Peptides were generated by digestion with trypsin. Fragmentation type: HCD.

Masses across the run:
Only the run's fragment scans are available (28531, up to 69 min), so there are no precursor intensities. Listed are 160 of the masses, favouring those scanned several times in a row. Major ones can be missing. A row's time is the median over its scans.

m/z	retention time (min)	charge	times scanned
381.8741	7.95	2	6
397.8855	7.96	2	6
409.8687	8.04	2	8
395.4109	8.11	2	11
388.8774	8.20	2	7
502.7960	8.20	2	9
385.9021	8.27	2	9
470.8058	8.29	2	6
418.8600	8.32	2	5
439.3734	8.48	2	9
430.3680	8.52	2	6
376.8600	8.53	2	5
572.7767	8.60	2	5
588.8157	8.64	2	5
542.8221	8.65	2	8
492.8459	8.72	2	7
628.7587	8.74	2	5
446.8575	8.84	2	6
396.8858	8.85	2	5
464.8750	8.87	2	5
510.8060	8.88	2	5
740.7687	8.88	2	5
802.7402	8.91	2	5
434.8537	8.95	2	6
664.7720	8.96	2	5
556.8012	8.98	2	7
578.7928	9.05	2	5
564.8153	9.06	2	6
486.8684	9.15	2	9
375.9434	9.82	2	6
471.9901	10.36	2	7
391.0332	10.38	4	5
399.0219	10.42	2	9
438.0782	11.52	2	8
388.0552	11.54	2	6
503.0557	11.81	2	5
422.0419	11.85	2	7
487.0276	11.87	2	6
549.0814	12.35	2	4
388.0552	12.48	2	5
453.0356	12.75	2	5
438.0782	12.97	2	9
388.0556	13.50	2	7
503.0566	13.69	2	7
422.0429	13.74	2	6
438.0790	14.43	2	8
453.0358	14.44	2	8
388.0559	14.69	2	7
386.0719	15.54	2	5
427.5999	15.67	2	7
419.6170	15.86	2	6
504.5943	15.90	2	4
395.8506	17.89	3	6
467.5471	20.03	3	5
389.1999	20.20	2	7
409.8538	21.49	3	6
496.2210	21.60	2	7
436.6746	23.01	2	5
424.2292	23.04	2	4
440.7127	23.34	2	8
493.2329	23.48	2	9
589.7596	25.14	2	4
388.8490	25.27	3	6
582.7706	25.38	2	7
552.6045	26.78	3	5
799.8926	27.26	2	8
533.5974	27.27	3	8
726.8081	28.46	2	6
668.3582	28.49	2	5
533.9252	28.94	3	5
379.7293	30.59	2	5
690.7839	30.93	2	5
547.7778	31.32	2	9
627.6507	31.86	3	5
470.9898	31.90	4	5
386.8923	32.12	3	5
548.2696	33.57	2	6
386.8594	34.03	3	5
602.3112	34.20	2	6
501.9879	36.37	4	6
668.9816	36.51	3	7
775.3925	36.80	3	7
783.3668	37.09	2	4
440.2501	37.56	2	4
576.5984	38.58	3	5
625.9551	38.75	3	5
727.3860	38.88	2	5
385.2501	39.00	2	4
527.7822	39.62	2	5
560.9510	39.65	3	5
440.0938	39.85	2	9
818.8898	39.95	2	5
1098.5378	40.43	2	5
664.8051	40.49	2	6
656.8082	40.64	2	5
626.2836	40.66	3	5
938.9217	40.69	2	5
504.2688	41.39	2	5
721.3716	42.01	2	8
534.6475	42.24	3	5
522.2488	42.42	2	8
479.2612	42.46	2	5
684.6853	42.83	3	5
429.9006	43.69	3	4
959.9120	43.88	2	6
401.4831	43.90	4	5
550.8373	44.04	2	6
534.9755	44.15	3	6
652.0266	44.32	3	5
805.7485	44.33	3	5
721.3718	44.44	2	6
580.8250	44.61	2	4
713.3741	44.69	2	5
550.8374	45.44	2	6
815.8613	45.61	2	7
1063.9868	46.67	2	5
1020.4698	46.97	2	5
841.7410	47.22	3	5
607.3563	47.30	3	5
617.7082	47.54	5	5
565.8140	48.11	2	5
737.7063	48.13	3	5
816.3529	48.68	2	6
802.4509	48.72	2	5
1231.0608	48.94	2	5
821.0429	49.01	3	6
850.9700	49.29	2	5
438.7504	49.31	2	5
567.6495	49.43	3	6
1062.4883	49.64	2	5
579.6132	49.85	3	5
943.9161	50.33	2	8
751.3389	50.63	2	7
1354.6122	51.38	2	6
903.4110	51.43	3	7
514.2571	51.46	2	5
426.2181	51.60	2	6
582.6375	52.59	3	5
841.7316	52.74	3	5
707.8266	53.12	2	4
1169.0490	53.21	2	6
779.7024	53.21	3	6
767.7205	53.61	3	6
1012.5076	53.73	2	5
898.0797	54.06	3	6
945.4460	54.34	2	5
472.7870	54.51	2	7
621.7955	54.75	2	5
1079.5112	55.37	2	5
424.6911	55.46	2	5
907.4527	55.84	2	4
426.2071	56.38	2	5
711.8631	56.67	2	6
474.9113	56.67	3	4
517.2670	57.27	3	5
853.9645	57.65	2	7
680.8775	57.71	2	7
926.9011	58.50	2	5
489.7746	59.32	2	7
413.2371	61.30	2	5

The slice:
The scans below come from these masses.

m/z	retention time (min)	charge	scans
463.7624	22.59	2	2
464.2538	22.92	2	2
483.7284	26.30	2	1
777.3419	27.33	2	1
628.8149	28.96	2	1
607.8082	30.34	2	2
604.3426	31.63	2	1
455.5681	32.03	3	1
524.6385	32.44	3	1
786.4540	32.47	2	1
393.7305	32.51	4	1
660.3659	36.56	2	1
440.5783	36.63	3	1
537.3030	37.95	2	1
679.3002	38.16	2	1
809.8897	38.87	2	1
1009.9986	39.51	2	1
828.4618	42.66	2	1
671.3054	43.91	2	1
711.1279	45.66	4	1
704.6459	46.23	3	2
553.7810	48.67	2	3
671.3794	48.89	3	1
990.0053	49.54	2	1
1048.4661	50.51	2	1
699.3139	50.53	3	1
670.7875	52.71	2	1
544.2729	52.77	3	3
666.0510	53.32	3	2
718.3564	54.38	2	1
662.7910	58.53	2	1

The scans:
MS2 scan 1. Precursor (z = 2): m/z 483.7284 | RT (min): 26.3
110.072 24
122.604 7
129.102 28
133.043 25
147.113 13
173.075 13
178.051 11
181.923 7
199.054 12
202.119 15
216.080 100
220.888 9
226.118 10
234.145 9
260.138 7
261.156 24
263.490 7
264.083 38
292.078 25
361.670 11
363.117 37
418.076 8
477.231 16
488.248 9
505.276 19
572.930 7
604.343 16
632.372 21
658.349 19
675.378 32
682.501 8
Possible identities:
  C[Carbamidomethyl]MAVSR[Deamidated]NK, probability 0.70
  C[Carbamidomethyl]MAVSRN[Deamidated]K, probability 0.15
Peak identities, taking the likeliest candidate: {"129.102": "y(1)-H2O", "133.043": "a(1)", "147.113": "y(1)", "261.156": "y(2)", "264.083": "a(2)", "292.078": "b(2)", "363.117": "b(3)", "488.248": "y(4)-NH3", "505.276": "y(4)", "604.343": "y(5)", "658.349": "y(6)-NH3", "675.378": "y(6)"}

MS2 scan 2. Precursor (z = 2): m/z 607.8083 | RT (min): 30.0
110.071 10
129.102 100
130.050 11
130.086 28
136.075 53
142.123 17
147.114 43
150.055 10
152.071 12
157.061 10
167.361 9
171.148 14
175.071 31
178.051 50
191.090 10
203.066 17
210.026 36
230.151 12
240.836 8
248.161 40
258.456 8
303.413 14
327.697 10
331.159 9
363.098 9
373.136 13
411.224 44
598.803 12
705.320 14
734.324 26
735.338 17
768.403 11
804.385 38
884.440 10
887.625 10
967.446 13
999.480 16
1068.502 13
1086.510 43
Possible identities:
  KSKSM[Oxidation]EM[Oxidation]LTK, probability 0.60
Peak identities: {"129.102": "y(1)-H2O", "130.086": "y(1)-NH3", "147.114": "y(1)", "230.151": "y(2)-H2O", "248.161": "y(2)", "598.803": "precursor-H2O^2", "967.446": "b(8)", "999.480": "y(8)", "1068.502": "b(9)", "1086.510": "y(9)"}

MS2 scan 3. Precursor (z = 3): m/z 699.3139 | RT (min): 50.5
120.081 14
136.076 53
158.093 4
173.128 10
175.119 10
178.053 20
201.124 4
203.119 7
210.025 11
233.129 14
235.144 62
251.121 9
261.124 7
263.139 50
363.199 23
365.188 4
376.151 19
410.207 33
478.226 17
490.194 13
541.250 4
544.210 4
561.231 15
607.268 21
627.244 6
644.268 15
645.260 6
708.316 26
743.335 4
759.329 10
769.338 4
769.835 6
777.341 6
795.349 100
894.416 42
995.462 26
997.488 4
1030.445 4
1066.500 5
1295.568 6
Possible identities:
  YVFMPYDNATVSTEDTSR, probability 0.99
Peak identities: {"120.081": "immonium F", "136.076": "immonium Y", "158.093": "y(1)-NH3", "173.128": "internal-TV-CO", "175.119": "y(1)", "201.124": "internal-TV", "233.129": "internal-PY-CO", "235.144": "a(2)", "261.124": "internal-PY", "263.139": "b(2)", "363.199": "y(3)", "376.151": "internal-PYD", "410.207": "b(3)", "478.226": "y(4)", "490.194": "internal-PYDN", "541.250": "b(4)", "561.231": "internal-PYDNA", "607.268": "y(5)", "708.316": "y(6)", "769.338": "y(14)-H2O^2", "769.835": "y(14)-NH3^2", "777.341": "y(7)-H2O", "795.349": "y(7)", "894.416": "y(8)", "995.462": "y(9)", "1066.500": "y(10)", "1295.568": "y(12)"}

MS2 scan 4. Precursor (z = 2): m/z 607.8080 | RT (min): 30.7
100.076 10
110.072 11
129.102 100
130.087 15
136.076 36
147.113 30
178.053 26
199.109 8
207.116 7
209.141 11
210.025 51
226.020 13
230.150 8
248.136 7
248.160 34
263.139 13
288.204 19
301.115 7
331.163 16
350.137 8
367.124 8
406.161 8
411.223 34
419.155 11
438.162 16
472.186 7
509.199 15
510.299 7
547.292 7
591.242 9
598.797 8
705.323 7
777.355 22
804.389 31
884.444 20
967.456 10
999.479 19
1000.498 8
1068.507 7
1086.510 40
Possible identities:
  KSKSM[Oxidation]EM[Oxidation]LTK, probability 0.60
Peak identities: {"129.102": "y(1)-H2O", "130.087": "y(1)-NH3", "147.113": "y(1)", "199.109": "b(2)-NH3", "230.150": "y(2)-H2O", "248.160": "y(2)", "598.797": "precursor-H2O^2", "967.456": "b(8)", "999.479": "y(8)", "1068.507": "b(9)", "1086.510": "y(9)"}

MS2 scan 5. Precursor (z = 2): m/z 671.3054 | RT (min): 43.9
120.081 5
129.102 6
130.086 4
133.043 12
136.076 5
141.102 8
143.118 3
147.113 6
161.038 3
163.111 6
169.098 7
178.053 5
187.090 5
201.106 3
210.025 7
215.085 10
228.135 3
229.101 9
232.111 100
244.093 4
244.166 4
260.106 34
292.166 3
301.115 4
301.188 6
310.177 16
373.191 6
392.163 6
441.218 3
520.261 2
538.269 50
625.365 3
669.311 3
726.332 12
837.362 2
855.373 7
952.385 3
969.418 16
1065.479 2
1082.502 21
Possible identities:
  C[Carbamidomethyl]VLNEGMPMYK, probability 0.99
Peak identities: {"129.102": "y(1)-H2O", "130.086": "y(1)-NH3", "133.043": "a(1)", "136.076": "immonium Y", "147.113": "y(1)", "201.106": "internal-MP-CO", "228.135": "internal-LN", "229.101": "internal-MP", "232.111": "a(2)", "244.093": "internal-NE", "260.106": "b(2)", "292.166": "y(2)-H2O", "301.115": "internal-NEG", "310.177": "y(2)", "373.191": "b(3)", "392.163": "internal-PMY", "441.218": "y(3)", "520.261": "y(4)-H2O", "538.269": "y(4)", "669.311": "y(5)", "726.332": "y(6)", "837.362": "y(7)-H2O", "855.373": "y(7)", "952.385": "y(8)-NH3", "969.418": "y(8)", "1065.479": "y(9)-NH3", "1082.502": "y(9)"}

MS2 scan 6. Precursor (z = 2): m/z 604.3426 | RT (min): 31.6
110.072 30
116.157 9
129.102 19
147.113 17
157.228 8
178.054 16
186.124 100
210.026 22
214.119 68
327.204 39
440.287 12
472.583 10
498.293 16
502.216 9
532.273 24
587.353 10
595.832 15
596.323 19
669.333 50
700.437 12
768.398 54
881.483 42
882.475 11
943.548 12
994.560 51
Possible identities:
  NVLLVHGEAQK, probability 0.99
Peak identities: {"110.072": "immonium H", "129.102": "y(1)-H2O", "147.113": "y(1)", "186.124": "a(2)", "214.119": "b(2)", "327.204": "b(3)", "440.287": "b(4)", "532.273": "y(5)", "595.832": "precursor-NH3^2", "669.333": "y(6)", "768.398": "y(7)", "881.483": "y(8)", "994.560": "y(9)"}

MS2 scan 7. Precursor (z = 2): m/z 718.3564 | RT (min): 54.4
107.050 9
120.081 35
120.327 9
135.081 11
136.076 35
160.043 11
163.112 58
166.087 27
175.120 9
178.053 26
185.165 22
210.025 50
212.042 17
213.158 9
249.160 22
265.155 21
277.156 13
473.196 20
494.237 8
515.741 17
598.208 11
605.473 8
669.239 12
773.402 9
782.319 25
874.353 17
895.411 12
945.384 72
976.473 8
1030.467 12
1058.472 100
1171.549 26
Possible identities:
  YLANC[Carbamidomethyl]HDAIIVF, probability 0.99
Peak identities: {"120.081": "immonium F", "136.076": "immonium Y", "166.087": "y(1)", "185.165": "internal-IV-CO", "213.158": "internal-IV", "249.160": "a(2)", "265.155": "y(2)", "277.156": "b(2)", "473.196": "b(8)^2", "874.353": "b(7)", "945.384": "b(8)", "1058.472": "b(9)", "1171.549": "b(10)"}

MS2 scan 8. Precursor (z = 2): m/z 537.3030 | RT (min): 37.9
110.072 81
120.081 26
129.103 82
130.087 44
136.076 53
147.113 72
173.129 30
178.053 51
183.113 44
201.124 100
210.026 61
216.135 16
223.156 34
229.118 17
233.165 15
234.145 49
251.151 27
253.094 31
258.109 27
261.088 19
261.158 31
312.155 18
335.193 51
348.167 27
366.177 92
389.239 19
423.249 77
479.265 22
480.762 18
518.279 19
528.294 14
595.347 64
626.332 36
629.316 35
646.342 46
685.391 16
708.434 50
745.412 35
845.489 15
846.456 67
Possible identities:
  LDHIFITSK, probability 0.99
Peak identities: {"110.072": "immonium H", "120.081": "immonium F", "129.103": "y(1)-H2O", "130.087": "y(1)-NH3", "147.113": "y(1)", "201.124": "a(2)", "216.135": "y(2)-H2O", "223.156": "internal-HI-CO", "229.118": "b(2)", "233.165": "internal-IF-CO", "234.145": "y(2)", "251.151": "internal-HI", "253.094": "internal-DH", "261.158": "internal-IF", "335.193": "y(3)", "348.167": "b(3)-H2O", "366.177": "b(3)", "423.249": "y(7)^2", "479.265": "b(4)", "480.762": "y(8)^2", "528.294": "precursor-H2O^2", "595.347": "y(5)", "626.332": "b(5)", "708.434": "y(6)", "845.489": "y(7)"}

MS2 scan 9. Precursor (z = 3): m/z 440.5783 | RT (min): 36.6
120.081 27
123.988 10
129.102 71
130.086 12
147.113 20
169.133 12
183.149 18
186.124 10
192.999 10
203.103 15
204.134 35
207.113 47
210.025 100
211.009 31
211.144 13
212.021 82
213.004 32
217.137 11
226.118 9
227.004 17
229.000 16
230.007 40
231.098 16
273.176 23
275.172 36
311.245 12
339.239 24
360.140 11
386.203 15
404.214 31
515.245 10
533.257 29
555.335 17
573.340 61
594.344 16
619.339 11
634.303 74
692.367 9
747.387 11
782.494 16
Possible identities:
  SFKPIITEEAGK, probability 0.50
  SFKPLITEEAGK, probability 0.50
Peak identities, taking the likeliest candidate: {"120.081": "immonium F", "129.102": "y(1)-H2O", "130.086": "y(1)-NH3", "147.113": "y(1)", "183.149": "internal-PI-CO", "186.124": "y(2)-H2O", "203.103": "internal-TE-CO", "204.134": "y(2)", "207.113": "a(2)", "211.144": "internal-PI", "231.098": "internal-TE", "275.172": "y(3)", "339.239": "internal-KPI", "360.140": "internal-TEE", "386.203": "y(4)-H2O", "404.214": "y(4)", "515.245": "y(5)-H2O", "533.257": "y(5)", "555.335": "b(5)-H2O", "573.340": "b(5)", "634.303": "y(6)", "747.387": "y(7)"}

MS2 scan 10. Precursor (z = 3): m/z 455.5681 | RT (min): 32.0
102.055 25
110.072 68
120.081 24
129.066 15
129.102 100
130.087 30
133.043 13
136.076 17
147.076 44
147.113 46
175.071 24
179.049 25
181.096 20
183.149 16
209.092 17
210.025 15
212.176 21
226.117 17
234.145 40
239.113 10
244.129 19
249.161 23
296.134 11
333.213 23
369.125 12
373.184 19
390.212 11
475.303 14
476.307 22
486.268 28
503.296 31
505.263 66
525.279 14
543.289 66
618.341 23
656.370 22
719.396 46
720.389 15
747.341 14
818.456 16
Possible identities:
  SSEDKVTIGDVSK, probability 0.99
Peak identities: {"102.055": "immonium E", "129.102": "y(1)-H2O", "130.087": "y(1)-NH3", "147.076": "a(2)", "147.113": "y(1)", "175.071": "b(2)", "234.145": "y(2)", "244.129": "y(5)-H2O^2", "333.213": "y(3)", "505.263": "y(5)", "618.341": "y(6)", "719.396": "y(7)", "747.341": "b(7)", "818.456": "y(8)"}

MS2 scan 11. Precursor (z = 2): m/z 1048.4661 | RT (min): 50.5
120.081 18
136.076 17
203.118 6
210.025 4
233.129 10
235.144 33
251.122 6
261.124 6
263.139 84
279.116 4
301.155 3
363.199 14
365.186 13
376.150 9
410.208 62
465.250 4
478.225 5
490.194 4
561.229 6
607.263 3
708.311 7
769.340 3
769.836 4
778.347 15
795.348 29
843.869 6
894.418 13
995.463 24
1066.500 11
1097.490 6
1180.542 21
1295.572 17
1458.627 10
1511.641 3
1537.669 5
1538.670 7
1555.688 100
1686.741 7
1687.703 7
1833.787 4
The same neutral mass as scan 3, in a different charge state and at about the same time. Shared peaks include scan 3's y(4), y(5), y(6), y(7), y(8), y(9), y(10) and y(12).
Possible identities:
  YVFMPYDNATVSTEDTSR, probability 0.99
Peak identities: {"120.081": "immonium F", "136.076": "immonium Y", "233.129": "internal-PY-CO", "235.144": "a(2)", "251.122": "internal-FM-CO", "261.124": "internal-PY", "263.139": "b(2)", "279.116": "internal-FM", "363.199": "y(3)", "376.150": "internal-PYD", "410.208": "b(3)", "478.225": "y(4)", "490.194": "internal-PYDN", "561.229": "internal-PYDNA", "607.263": "y(5)", "708.311": "y(6)", "769.340": "y(14)-H2O^2", "769.836": "y(14)-NH3^2", "778.347": "y(14)^2", "795.348": "y(7)", "843.869": "y(15)^2", "894.418": "y(8)", "995.463": "y(9)", "1066.500": "y(10)", "1180.542": "y(11)", "1295.572": "y(12)", "1458.627": "y(13)", "1537.669": "y(14)-H2O", "1538.670": "y(14)-NH3", "1555.688": "y(14)", "1686.741": "y(15)", "1833.787": "y(16)"}

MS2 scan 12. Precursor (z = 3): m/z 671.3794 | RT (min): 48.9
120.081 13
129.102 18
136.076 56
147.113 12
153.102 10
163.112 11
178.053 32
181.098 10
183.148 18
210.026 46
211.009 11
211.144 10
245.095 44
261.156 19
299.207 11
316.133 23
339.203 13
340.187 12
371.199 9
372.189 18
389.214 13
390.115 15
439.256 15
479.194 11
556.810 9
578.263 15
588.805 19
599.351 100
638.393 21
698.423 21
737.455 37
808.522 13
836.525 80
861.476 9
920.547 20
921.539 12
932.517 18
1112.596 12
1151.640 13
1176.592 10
Possible identities:
  KGIPIEVVPM[Oxidation]AYVPIQNK, probability 0.99
Peak identities: {"129.102": "y(1)-H2O", "136.076": "immonium Y", "147.113": "y(1)", "183.148": "internal-IP-CO", "211.144": "internal-IP", "245.095": "internal-PM[Oxidation]", "261.156": "y(2)", "299.207": "b(3)", "316.133": "internal-PM[Oxidation]A", "339.203": "internal-PIQ", "340.187": "internal-PIE", "372.189": "y(3)-NH3", "389.214": "y(3)", "439.256": "internal-PIEV", "479.194": "internal-PM[Oxidation]AY", "556.810": "y(10)-CH4SO^2", "578.263": "internal-PM[Oxidation]AYV", "588.805": "y(10)^2", "599.351": "y(5)", "638.393": "b(6)", "698.423": "y(6)", "737.455": "b(7)", "808.522": "a(8)", "836.525": "b(8)", "861.476": "y(7)", "932.517": "y(8)", "1151.640": "b(11)", "1176.592": "y(10)"}

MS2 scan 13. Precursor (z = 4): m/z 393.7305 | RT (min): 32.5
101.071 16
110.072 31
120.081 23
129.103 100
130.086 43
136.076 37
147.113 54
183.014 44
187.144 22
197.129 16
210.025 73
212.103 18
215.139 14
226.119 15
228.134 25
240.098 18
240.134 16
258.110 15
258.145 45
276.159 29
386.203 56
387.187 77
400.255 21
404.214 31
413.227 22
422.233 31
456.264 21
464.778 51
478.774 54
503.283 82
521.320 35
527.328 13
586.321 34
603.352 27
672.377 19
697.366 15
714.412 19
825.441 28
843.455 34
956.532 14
Possible identities:
  KGTLADKEIIVQEK, probability 0.99
Peak identities: {"101.071": "immonium Q", "129.103": "y(1)-H2O", "130.086": "y(1)-NH3", "147.113": "y(1)", "187.144": "internal-TL-CO", "197.129": "internal-TL-H2O", "215.139": "internal-TL", "228.134": "internal-VQ", "240.098": "internal-QE-H2O", "258.110": "internal-QE", "258.145": "y(2)-H2O", "276.159": "y(2)", "386.203": "y(3)-H2O", "387.187": "y(3)-NH3", "400.255": "b(4)", "404.214": "y(3)", "413.227": "b(8)-H2O^2", "422.233": "b(8)^2", "478.774": "b(9)^2", "503.283": "y(4)", "586.321": "b(6)", "714.412": "b(7)", "825.441": "b(8)-H2O", "843.455": "b(8)", "956.532": "b(9)"}

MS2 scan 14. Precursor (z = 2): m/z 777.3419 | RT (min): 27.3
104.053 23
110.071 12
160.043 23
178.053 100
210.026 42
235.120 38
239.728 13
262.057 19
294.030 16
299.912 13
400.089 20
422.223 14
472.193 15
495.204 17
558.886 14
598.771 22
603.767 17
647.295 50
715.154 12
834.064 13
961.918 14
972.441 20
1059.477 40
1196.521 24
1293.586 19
Possible identities:
  [Acetyl]-SMPHSSSSTTSSSTK, probability 0.90
Peak identities: {"104.053": "immonium M", "110.071": "immonium H", "422.223": "y(4)", "495.204": "b(4)", "598.771": "y(12)^2", "647.295": "y(13)^2", "972.441": "y(10)", "1059.477": "y(11)", "1196.521": "y(12)", "1293.586": "y(13)"}

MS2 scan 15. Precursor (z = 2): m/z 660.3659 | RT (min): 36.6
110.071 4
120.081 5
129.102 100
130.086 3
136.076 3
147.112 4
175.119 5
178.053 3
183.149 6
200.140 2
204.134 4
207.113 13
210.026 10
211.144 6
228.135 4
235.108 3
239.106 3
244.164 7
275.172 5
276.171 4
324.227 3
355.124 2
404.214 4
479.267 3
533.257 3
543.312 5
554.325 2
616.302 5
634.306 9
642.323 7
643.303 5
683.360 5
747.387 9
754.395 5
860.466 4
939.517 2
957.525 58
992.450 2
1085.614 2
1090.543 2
Possible identities:
  SFKPIITEEAGK, probability 0.50
  SFKPLITEEAGK, probability 0.50
Peak identities, taking the likeliest candidate: {"120.081": "immonium F", "129.102": "y(1)-H2O", "130.086": "y(1)-NH3", "147.112": "y(1)", "183.149": "internal-PI-CO", "204.134": "y(2)", "207.113": "a(2)", "211.144": "internal-PI", "235.108": "b(2)", "275.172": "y(3)", "276.171": "internal-FK", "324.227": "internal-PII", "404.214": "y(4)", "479.267": "y(9)^2", "533.257": "y(5)", "543.312": "y(10)^2", "634.306": "y(6)", "683.360": "internal-PIITEE", "747.387": "y(7)", "860.466": "y(8)", "939.517": "y(9)-H2O", "957.525": "y(9)", "1085.614": "y(10)"}

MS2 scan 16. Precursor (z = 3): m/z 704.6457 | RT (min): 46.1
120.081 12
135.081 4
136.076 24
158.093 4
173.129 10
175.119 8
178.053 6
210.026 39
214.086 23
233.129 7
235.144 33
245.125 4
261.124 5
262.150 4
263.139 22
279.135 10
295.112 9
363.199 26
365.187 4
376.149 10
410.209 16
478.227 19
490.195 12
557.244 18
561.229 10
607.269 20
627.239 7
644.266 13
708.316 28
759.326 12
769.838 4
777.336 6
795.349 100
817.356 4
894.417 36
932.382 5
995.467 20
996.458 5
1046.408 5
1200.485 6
Against scan 3, the neutral mass is about 16.00 Da heavier. Shared peaks include that scan's y(1), y(3), y(4), y(5), y(6), y(7), y(8) and y(9). Moved by the same mass: scan 3's b(4) to 557.244.
Possible identities:
  YVFM[Oxidation]PYDNATVSTEDTSR, probability 0.99
Peak identities: {"120.081": "immonium F", "136.076": "immonium Y", "158.093": "y(1)-NH3", "175.119": "y(1)", "233.129": "internal-PY-CO", "235.144": "a(2)", "245.125": "b(2)-H2O", "261.124": "internal-PY", "262.150": "y(2)", "263.139": "b(2)", "295.112": "internal-FM[Oxidation]", "363.199": "y(3)", "376.149": "internal-PYD", "410.209": "b(3)", "478.227": "y(4)", "490.195": "internal-PYDN", "557.244": "b(4)", "561.229": "internal-PYDNA", "607.269": "y(5)", "708.316": "y(6)", "769.838": "y(14)-NH3^2", "777.336": "y(7)-H2O", "795.349": "y(7)", "817.356": "b(6)", "894.417": "y(8)", "932.382": "b(7)", "995.467": "y(9)"}

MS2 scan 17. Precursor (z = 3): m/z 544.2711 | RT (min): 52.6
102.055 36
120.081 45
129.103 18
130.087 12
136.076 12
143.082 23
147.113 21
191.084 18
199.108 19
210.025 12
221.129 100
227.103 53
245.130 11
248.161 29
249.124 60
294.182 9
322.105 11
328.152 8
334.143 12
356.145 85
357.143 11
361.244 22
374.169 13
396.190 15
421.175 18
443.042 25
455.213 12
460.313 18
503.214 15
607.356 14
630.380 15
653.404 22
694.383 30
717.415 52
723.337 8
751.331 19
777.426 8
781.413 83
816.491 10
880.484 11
Possible identities:
  TFFPEEVSSM[Oxidation]VLTK, probability 0.99
Peak identities: {"102.055": "immonium E", "120.081": "immonium F", "129.103": "y(1)-H2O", "130.087": "y(1)-NH3", "147.113": "y(1)", "199.108": "internal-PE-CO", "221.129": "a(2)", "227.103": "internal-PE", "245.130": "internal-FP", "248.161": "y(2)", "249.124": "b(2)", "322.105": "internal-SSM[Oxidation]", "334.143": "internal-SM[Oxidation]V", "356.145": "internal-PEE", "361.244": "y(3)", "374.169": "internal-FPE", "396.190": "b(3)", "421.175": "internal-VSSM[Oxidation]", "455.213": "internal-PEEV", "460.313": "y(4)", "503.214": "internal-FPEE", "630.380": "y(6)-CH4SO", "694.383": "y(6)", "717.415": "y(7)-CH4SO", "723.337": "a(6)", "751.331": "b(6)", "781.413": "y(7)", "880.484": "y(8)"}

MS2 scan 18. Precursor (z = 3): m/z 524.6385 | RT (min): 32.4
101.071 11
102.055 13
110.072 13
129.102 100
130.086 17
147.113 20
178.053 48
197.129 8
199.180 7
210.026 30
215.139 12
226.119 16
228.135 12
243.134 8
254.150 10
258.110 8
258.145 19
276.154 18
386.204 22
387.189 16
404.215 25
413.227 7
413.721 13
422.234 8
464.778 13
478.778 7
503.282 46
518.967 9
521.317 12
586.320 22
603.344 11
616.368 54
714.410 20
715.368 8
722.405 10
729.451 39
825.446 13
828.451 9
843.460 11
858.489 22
Same neutral mass as scan 13, at another charge and at about the same time. The peaks in common include that scan's b(7), b(8), b(8)^2, b(9)^2, y(1), y(2), y(3) and y(4).
Possible identities:
  KGTLADKEIIVQEK, probability 0.99
Peak identities: {"101.071": "immonium Q", "102.055": "immonium E", "129.102": "y(1)-H2O", "130.086": "y(1)-NH3", "147.113": "y(1)", "197.129": "internal-TL-H2O", "215.139": "internal-TL", "228.135": "internal-VQ", "243.134": "internal-EI", "258.110": "internal-QE", "258.145": "y(2)-H2O", "276.154": "y(2)", "386.204": "y(3)-H2O", "387.189": "y(3)-NH3", "404.215": "y(3)", "413.227": "b(8)-H2O^2", "413.721": "b(8)-NH3^2", "422.234": "b(8)^2", "478.778": "b(9)^2", "503.282": "y(4)", "518.967": "precursor-NH3^3", "586.320": "b(6)", "616.368": "y(5)", "714.410": "b(7)", "722.405": "y(13)^2", "729.451": "y(6)", "825.446": "b(8)-H2O", "843.460": "b(8)", "858.489": "y(7)"}

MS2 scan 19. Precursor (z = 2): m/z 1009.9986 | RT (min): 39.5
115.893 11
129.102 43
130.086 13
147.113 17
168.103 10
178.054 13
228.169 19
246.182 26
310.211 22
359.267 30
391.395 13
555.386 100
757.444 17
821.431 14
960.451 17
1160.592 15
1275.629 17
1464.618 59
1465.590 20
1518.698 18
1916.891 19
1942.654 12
Possible identities:
  VKLC[Carbamidomethyl]NEDGC[Carbamidomethyl]SVSDPVLVK, probability 0.99
Peak identities: {"129.102": "y(1)-H2O", "130.086": "y(1)-NH3", "147.113": "y(1)", "228.169": "b(2)", "246.182": "y(2)", "310.211": "internal-PVL", "359.267": "y(3)", "555.386": "y(5)", "757.444": "y(7)", "960.451": "y(17)^2", "1160.592": "y(11)", "1275.629": "y(12)", "1464.618": "b(13)", "1518.698": "y(14)"}

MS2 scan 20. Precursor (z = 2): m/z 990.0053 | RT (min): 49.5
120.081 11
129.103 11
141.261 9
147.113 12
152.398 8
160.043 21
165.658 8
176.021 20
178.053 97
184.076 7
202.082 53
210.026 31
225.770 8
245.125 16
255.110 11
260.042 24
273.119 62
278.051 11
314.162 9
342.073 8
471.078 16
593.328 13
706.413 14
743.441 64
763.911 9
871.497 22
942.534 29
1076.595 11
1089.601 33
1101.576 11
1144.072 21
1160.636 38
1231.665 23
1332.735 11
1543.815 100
Possible identities:
  NSAYPNTAAFAQPSGLTLR, probability 0.99
Peak identities: {"120.081": "immonium F", "202.082": "b(2)", "245.125": "a(3)", "255.110": "b(3)-H2O", "273.119": "b(3)", "743.441": "y(7)", "763.911": "y(15)-NH3^2", "871.497": "y(8)", "942.534": "y(9)", "1089.601": "y(10)", "1160.636": "y(11)", "1231.665": "y(12)", "1332.735": "y(13)", "1543.815": "y(15)"}

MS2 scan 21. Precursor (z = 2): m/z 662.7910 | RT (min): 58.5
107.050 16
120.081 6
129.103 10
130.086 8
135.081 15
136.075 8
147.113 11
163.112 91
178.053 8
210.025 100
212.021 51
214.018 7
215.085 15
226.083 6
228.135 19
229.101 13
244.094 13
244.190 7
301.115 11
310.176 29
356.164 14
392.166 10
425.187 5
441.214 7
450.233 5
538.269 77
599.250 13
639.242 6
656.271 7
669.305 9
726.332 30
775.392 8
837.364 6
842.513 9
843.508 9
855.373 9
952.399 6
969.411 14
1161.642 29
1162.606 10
Relative to scan 5, this peptide measures about 17.03 Da lighter. The peaks in common include scan 5's y(1), y(2), y(3), y(4), y(5), y(6), y(7) and y(8). Moved by the same mass: scan 5's b(3) to 356.164.
Possible identities:
  C[Pyro-carbamidomethyl]VLNEGMPMYK, probability 0.70
Peak identities: {"129.103": "y(1)-H2O", "130.086": "y(1)-NH3", "136.075": "immonium Y", "147.113": "y(1)", "215.085": "a(2)", "301.115": "internal-NEG", "310.176": "y(2)", "356.164": "b(3)", "392.166": "internal-PMY", "441.214": "y(3)", "538.269": "y(4)", "599.250": "b(5)", "639.242": "b(6)-NH3", "656.271": "b(6)", "669.305": "y(5)", "726.332": "y(6)", "837.364": "y(7)-H2O", "855.373": "y(7)", "952.399": "y(8)-NH3", "969.411": "y(8)"}

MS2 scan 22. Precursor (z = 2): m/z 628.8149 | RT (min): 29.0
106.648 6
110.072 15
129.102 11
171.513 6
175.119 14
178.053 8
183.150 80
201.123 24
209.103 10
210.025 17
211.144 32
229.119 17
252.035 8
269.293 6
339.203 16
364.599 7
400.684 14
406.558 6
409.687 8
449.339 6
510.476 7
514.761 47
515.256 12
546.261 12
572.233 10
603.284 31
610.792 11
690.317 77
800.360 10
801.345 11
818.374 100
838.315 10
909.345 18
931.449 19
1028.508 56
Possible identities:
  VEPIQSGGGQER, probability 0.99
Peak identities: {"175.119": "y(1)", "183.150": "internal-PI-CO", "201.123": "a(2)", "211.144": "internal-PI", "229.119": "b(2)", "339.203": "internal-PIQ", "400.684": "y(8)-H2O^2", "409.687": "y(8)^2", "514.761": "y(10)^2", "546.261": "y(5)", "603.284": "y(6)", "690.317": "y(7)", "800.360": "y(8)-H2O", "801.345": "y(8)-NH3", "818.374": "y(8)", "931.449": "y(9)", "1028.508": "y(10)"}

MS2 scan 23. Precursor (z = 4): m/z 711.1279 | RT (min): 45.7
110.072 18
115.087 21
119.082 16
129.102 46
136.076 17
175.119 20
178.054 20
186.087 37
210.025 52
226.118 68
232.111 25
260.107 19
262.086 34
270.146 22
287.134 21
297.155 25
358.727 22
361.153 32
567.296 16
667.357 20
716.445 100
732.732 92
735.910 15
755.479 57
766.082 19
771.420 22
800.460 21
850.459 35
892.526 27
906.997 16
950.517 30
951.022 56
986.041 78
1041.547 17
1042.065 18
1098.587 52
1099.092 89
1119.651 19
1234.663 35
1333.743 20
Possible identities:
  ANTC[Carbamidomethyl]VVPQASLSAAHVDSSTKPAIIFR picked at isotope +1, probability 0.90
Peak identities: {"110.072": "immonium H", "175.119": "y(1)", "186.087": "b(2)", "226.118": "internal-PQ", "232.111": "internal-C[Carbamidomethyl]V-CO", "260.107": "internal-C[Carbamidomethyl]V", "262.086": "internal-TC[Carbamidomethyl]", "287.134": "b(3)", "297.155": "internal-PQA", "358.727": "y(6)^2", "361.153": "internal-TC[Carbamidomethyl]V", "716.445": "y(6)", "732.732": "y(21)^3", "735.910": "y(13)^2", "771.420": "y(14)^2", "850.459": "y(16)^2", "906.997": "y(17)^2", "950.517": "y(18)^2", "951.022": "y(18)^2+i", "986.041": "y(19)^2", "1041.547": "y(20)-NH3^2", "1098.587": "y(21)^2", "1099.092": "y(21)^2+i", "1119.651": "y(10)", "1234.663": "y(11)", "1333.743": "y(12)"}

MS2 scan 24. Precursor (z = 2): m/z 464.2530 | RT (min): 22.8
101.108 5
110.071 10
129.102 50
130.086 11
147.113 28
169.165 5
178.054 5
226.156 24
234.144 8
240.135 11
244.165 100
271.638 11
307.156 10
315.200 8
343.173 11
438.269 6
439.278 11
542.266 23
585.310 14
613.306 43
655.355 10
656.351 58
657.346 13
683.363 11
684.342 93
Possible identities:
  RAN[Deamidated]AQAAPK, probability 0.90
Peak identities: {"101.108": "immonium K", "129.102": "y(1)-H2O", "130.086": "y(1)-NH3", "147.113": "y(1)", "226.156": "y(2)-H2O", "240.135": "internal-AAP", "244.165": "y(2)", "271.638": "b(5)^2", "307.156": "b(6)^2", "315.200": "y(3)", "343.173": "b(3)", "542.266": "b(5)", "585.310": "a(6)", "613.306": "b(6)", "656.351": "a(7)", "684.342": "b(7)"}

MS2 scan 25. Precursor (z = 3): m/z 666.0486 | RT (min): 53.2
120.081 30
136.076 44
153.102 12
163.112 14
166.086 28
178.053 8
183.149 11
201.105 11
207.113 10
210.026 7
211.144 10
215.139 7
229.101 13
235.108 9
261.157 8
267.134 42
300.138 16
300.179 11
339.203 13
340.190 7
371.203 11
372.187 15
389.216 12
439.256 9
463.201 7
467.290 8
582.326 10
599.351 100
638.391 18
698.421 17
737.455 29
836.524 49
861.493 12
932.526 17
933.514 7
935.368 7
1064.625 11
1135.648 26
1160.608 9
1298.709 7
Compared with scan 12, the neutral mass is about 15.99 Da lighter. The peaks in common include that scan's b(7), b(8), y(2), y(3), y(5), y(6), y(7) and y(8). Shifted by that mass: that scan's b(11) to 1135.648, y(10) to 1160.608.
Possible identities:
  KGIPIEVVPMAYVPIQNK, probability 0.99
Peak identities: {"136.076": "immonium Y", "183.149": "internal-IP-CO", "201.105": "internal-PM-CO", "207.113": "internal-AY-CO", "211.144": "internal-IP", "229.101": "internal-PM", "235.108": "internal-AY", "261.157": "y(2)", "300.138": "internal-PMA", "300.179": "y(5)^2", "339.203": "internal-PIQ", "340.190": "internal-PIE", "371.203": "y(3)-H2O", "372.187": "y(3)-NH3", "389.216": "y(3)", "439.256": "internal-PIEV", "463.201": "internal-PMAY", "467.290": "b(9)^2", "582.326": "y(5)-NH3", "599.351": "y(5)", "638.391": "b(6)", "698.421": "y(6)", "737.455": "b(7)", "836.524": "b(8)", "861.493": "y(7)", "932.526": "y(8)", "1064.625": "b(10)", "1135.648": "b(11)", "1160.608": "y(10)", "1298.709": "b(12)"}

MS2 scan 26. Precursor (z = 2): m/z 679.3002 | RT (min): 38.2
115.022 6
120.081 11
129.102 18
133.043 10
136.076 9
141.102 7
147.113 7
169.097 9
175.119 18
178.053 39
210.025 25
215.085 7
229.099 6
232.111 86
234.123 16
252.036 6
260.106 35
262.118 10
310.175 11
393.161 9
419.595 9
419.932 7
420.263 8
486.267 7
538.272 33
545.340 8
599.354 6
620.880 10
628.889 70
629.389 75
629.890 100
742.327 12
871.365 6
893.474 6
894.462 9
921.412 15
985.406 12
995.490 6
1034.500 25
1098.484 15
Against scan 5, this peptide measures about 15.99 Da heavier. The peaks in common include that scan's b(2), y(1), y(2) and y(4). Shifted by that mass: scan 5's y(6) to 742.327, y(7) to 871.365, y(8) to 985.406, y(9) to 1098.484.
Possible identities:
  C[Carbamidomethyl]VLNEGM[Oxidation]PMYK, probability 0.98
Peak identities: {"129.102": "y(1)-H2O", "133.043": "a(1)", "136.076": "immonium Y", "147.113": "y(1)", "232.111": "a(2)", "260.106": "b(2)", "310.175": "y(2)", "538.272": "y(4)", "742.327": "y(6)", "871.365": "y(7)", "921.412": "y(8)-CH4SO", "985.406": "y(8)", "1034.500": "y(9)-CH4SO", "1098.484": "y(9)"}

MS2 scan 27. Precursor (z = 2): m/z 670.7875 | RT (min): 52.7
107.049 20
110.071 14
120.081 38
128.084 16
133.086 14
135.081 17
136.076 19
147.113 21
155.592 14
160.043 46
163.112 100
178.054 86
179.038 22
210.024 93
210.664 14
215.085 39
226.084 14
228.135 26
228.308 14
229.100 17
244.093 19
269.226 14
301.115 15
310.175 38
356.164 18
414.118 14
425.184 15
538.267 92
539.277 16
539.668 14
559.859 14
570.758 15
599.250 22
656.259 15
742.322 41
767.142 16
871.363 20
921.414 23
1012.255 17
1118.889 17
Compared with scan 26, the neutral mass is about 17.03 Da lighter. Recurring here: that scan's y(1), y(2), y(4), y(6) and y(7).
Possible identities:
  C[Pyro-carbamidomethyl]VLNEGM[Oxidation]PMYK, probability 0.70
Peak identities: {"136.076": "immonium Y", "147.113": "y(1)", "215.085": "a(2)", "301.115": "internal-NEG", "310.175": "y(2)", "356.164": "b(3)", "538.267": "y(4)", "599.250": "b(5)", "656.259": "b(6)", "742.322": "y(6)", "871.363": "y(7)", "921.414": "y(8)-CH4SO"}

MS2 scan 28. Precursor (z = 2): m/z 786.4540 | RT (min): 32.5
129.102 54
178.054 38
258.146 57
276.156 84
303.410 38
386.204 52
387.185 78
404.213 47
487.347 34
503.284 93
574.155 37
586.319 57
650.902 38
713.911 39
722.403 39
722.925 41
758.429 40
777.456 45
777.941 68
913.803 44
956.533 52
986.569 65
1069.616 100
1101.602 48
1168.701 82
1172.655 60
The same neutral mass as scan 18, at another charge and at about the same time. Shared peaks include that scan's b(6), y(2), y(3), y(4) and y(13)^2.
Possible identities:
  KGTLADKEIIVQEK, probability 0.99
Peak identities: {"129.102": "y(1)-H2O", "258.146": "y(2)-H2O", "276.156": "y(2)", "386.204": "y(3)-H2O", "387.185": "y(3)-NH3", "404.213": "y(3)", "503.284": "y(4)", "586.319": "b(6)", "722.403": "y(13)^2", "777.456": "precursor-H2O^2", "777.941": "precursor-NH3^2", "956.533": "b(9)", "986.569": "y(8)", "1069.616": "b(10)", "1101.602": "y(9)", "1168.701": "b(11)", "1172.655": "y(10)"}

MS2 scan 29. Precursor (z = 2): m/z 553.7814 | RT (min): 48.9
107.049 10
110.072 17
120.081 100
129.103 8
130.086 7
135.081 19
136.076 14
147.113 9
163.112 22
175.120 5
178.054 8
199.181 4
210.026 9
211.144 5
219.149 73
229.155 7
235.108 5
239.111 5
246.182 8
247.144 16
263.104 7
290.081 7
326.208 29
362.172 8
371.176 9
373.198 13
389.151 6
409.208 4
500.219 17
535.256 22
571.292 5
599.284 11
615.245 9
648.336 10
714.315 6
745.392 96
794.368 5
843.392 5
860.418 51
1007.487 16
Possible identities:
  VFDPLC[Carbamidomethyl]EVK, probability 0.99
Peak identities: {"120.081": "immonium F", "129.103": "y(1)-H2O", "130.086": "y(1)-NH3", "147.113": "y(1)", "211.144": "internal-PL", "219.149": "a(2)", "229.155": "y(2)-NH3", "235.108": "internal-FD-CO", "246.182": "y(2)", "247.144": "b(2)", "263.104": "internal-FD", "290.081": "internal-C[Carbamidomethyl]E", "362.172": "b(3)", "371.176": "internal-PLC[Carbamidomethyl]", "373.198": "y(6)^2", "389.151": "internal-C[Carbamidomethyl]EV", "500.219": "internal-PLC[Carbamidomethyl]E", "535.256": "y(4)", "599.284": "internal-PLC[Carbamidomethyl]EV", "648.336": "y(5)", "745.392": "y(6)", "843.392": "y(7)-NH3", "860.418": "y(7)", "1007.487": "y(8)"}

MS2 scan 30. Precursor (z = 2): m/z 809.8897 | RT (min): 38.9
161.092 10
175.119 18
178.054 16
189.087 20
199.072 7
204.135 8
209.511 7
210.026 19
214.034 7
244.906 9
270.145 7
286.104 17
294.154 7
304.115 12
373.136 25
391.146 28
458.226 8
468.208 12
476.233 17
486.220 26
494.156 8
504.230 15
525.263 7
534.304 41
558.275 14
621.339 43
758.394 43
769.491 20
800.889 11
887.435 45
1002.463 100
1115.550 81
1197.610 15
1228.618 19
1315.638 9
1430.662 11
Possible identities:
  STDSLIDEHSPVYR, probability 0.99
Peak identities: {"161.092": "a(2)", "175.119": "y(1)", "189.087": "b(2)", "286.104": "b(3)-H2O", "304.115": "b(3)", "373.136": "b(4)-H2O", "391.146": "b(4)", "476.233": "a(5)", "486.220": "b(5)-H2O", "504.230": "b(5)", "534.304": "y(4)", "558.275": "y(9)^2", "621.339": "y(5)", "758.394": "y(6)", "800.889": "precursor-H2O^2", "887.435": "y(7)", "1002.463": "y(8)", "1115.550": "y(9)"}

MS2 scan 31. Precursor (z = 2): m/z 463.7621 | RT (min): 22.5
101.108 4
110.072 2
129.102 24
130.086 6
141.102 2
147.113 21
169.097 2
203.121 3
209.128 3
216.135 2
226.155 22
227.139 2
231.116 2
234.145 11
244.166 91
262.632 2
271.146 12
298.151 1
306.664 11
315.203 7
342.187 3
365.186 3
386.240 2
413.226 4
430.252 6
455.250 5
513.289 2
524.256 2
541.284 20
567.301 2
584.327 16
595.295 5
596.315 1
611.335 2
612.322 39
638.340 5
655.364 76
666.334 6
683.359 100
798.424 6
Relative to scan 24, this peptide measures about 0.98 Da lighter. Shared peaks include scan 24's y(1), y(2) and y(3). Moved by the same mass, divided by the ion's charge: scan 24's b(3) to 342.187, b(5) to 541.284, b(5)^2 to 271.146, b(6) to 612.322, b(6)^2 to 306.664.
Possible identities:
  RANAQAAPK, probability 0.99
Peak identities: {"101.108": "immonium K", "129.102": "y(1)-H2O", "130.086": "y(1)-NH3", "141.102": "internal-AP-CO", "147.113": "y(1)", "169.097": "internal-AP", "226.155": "y(2)-H2O", "227.139": "y(2)-NH3", "244.166": "y(2)", "262.632": "b(5)-NH3^2", "271.146": "b(5)^2", "298.151": "b(6)-NH3^2", "306.664": "b(6)^2", "315.203": "y(3)", "342.187": "b(3)", "386.240": "y(4)", "413.226": "b(4)", "455.250": "precursor-NH3^2", "513.289": "a(5)", "524.256": "b(5)-NH3", "541.284": "b(5)", "584.327": "a(6)", "595.295": "b(6)-NH3", "612.322": "b(6)", "655.364": "a(7)", "666.334": "b(7)-NH3", "683.359": "b(7)"}

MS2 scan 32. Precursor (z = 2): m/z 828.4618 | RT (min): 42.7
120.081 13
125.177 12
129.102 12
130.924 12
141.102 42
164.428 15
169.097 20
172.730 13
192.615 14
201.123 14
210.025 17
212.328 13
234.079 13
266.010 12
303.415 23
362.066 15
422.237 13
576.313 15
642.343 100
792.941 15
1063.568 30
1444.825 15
Possible identities:
  APPRGLPQ[Deamidated]PVPPSVDK, probability 0.35
  APPRGLPQPVPPSVDK picked at isotope +1, probability 0.15
Peak identities, taking the likeliest candidate: {"129.102": "y(1)-H2O", "141.102": "a(2)", "169.097": "b(2)", "642.343": "y(6)", "792.941": "y(15)^2"}

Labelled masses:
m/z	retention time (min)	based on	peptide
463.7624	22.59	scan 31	RANAQAAPK
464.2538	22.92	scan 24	RAN[Deamidated]AQAAPK
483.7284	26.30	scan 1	C[Carbamidomethyl]MAVSR[Deamidated]NK (site uncertain)
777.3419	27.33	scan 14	[Acetyl]-SMPHSSSSTTSSSTK
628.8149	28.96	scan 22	VEPIQSGGGQER
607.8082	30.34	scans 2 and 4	KSKSM[Oxidation]EM[Oxidation]LTK (uncertain)
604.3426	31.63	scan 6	NVLLVHGEAQK
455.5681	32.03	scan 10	SSEDKVTIGDVSK
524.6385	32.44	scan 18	KGTLADKEIIVQEK
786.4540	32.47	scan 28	KGTLADKEIIVQEK
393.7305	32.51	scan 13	KGTLADKEIIVQEK
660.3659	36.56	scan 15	SFKPIITEEAGK (I or L uncertain)
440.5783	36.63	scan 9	SFKPIITEEAGK (I or L uncertain)
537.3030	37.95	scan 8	LDHIFITSK
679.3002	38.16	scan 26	C[Carbamidomethyl]VLNEGM[Oxidation]PMYK
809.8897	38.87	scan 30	STDSLIDEHSPVYR
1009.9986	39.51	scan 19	VKLC[Carbamidomethyl]NEDGC[Carbamidomethyl]SVSDPVLVK
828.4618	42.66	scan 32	APPRGLPQ[Deamidated]PVPPSVDK (only a guess)
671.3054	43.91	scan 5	C[Carbamidomethyl]VLNEGMPMYK
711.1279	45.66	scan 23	ANTC[Carbamidomethyl]VVPQASLSAAHVDSSTKPAIIFR picked at isotope +1
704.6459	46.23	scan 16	YVFM[Oxidation]PYDNATVSTEDTSR
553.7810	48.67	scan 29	VFDPLC[Carbamidomethyl]EVK
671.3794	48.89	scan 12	KGIPIEVVPM[Oxidation]AYVPIQNK
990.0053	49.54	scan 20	NSAYPNTAAFAQPSGLTLR
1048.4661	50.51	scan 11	YVFMPYDNATVSTEDTSR
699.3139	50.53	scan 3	YVFMPYDNATVSTEDTSR
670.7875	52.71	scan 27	C[Pyro-carbamidomethyl]VLNEGM[Oxidation]PMYK (uncertain)
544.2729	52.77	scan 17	TFFPEEVSSM[Oxidation]VLTK
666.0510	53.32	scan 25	KGIPIEVVPMAYVPIQNK
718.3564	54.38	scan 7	YLANC[Carbamidomethyl]HDAIIVF
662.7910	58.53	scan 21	C[Pyro-carbamidomethyl]VLNEGMPMYK (uncertain)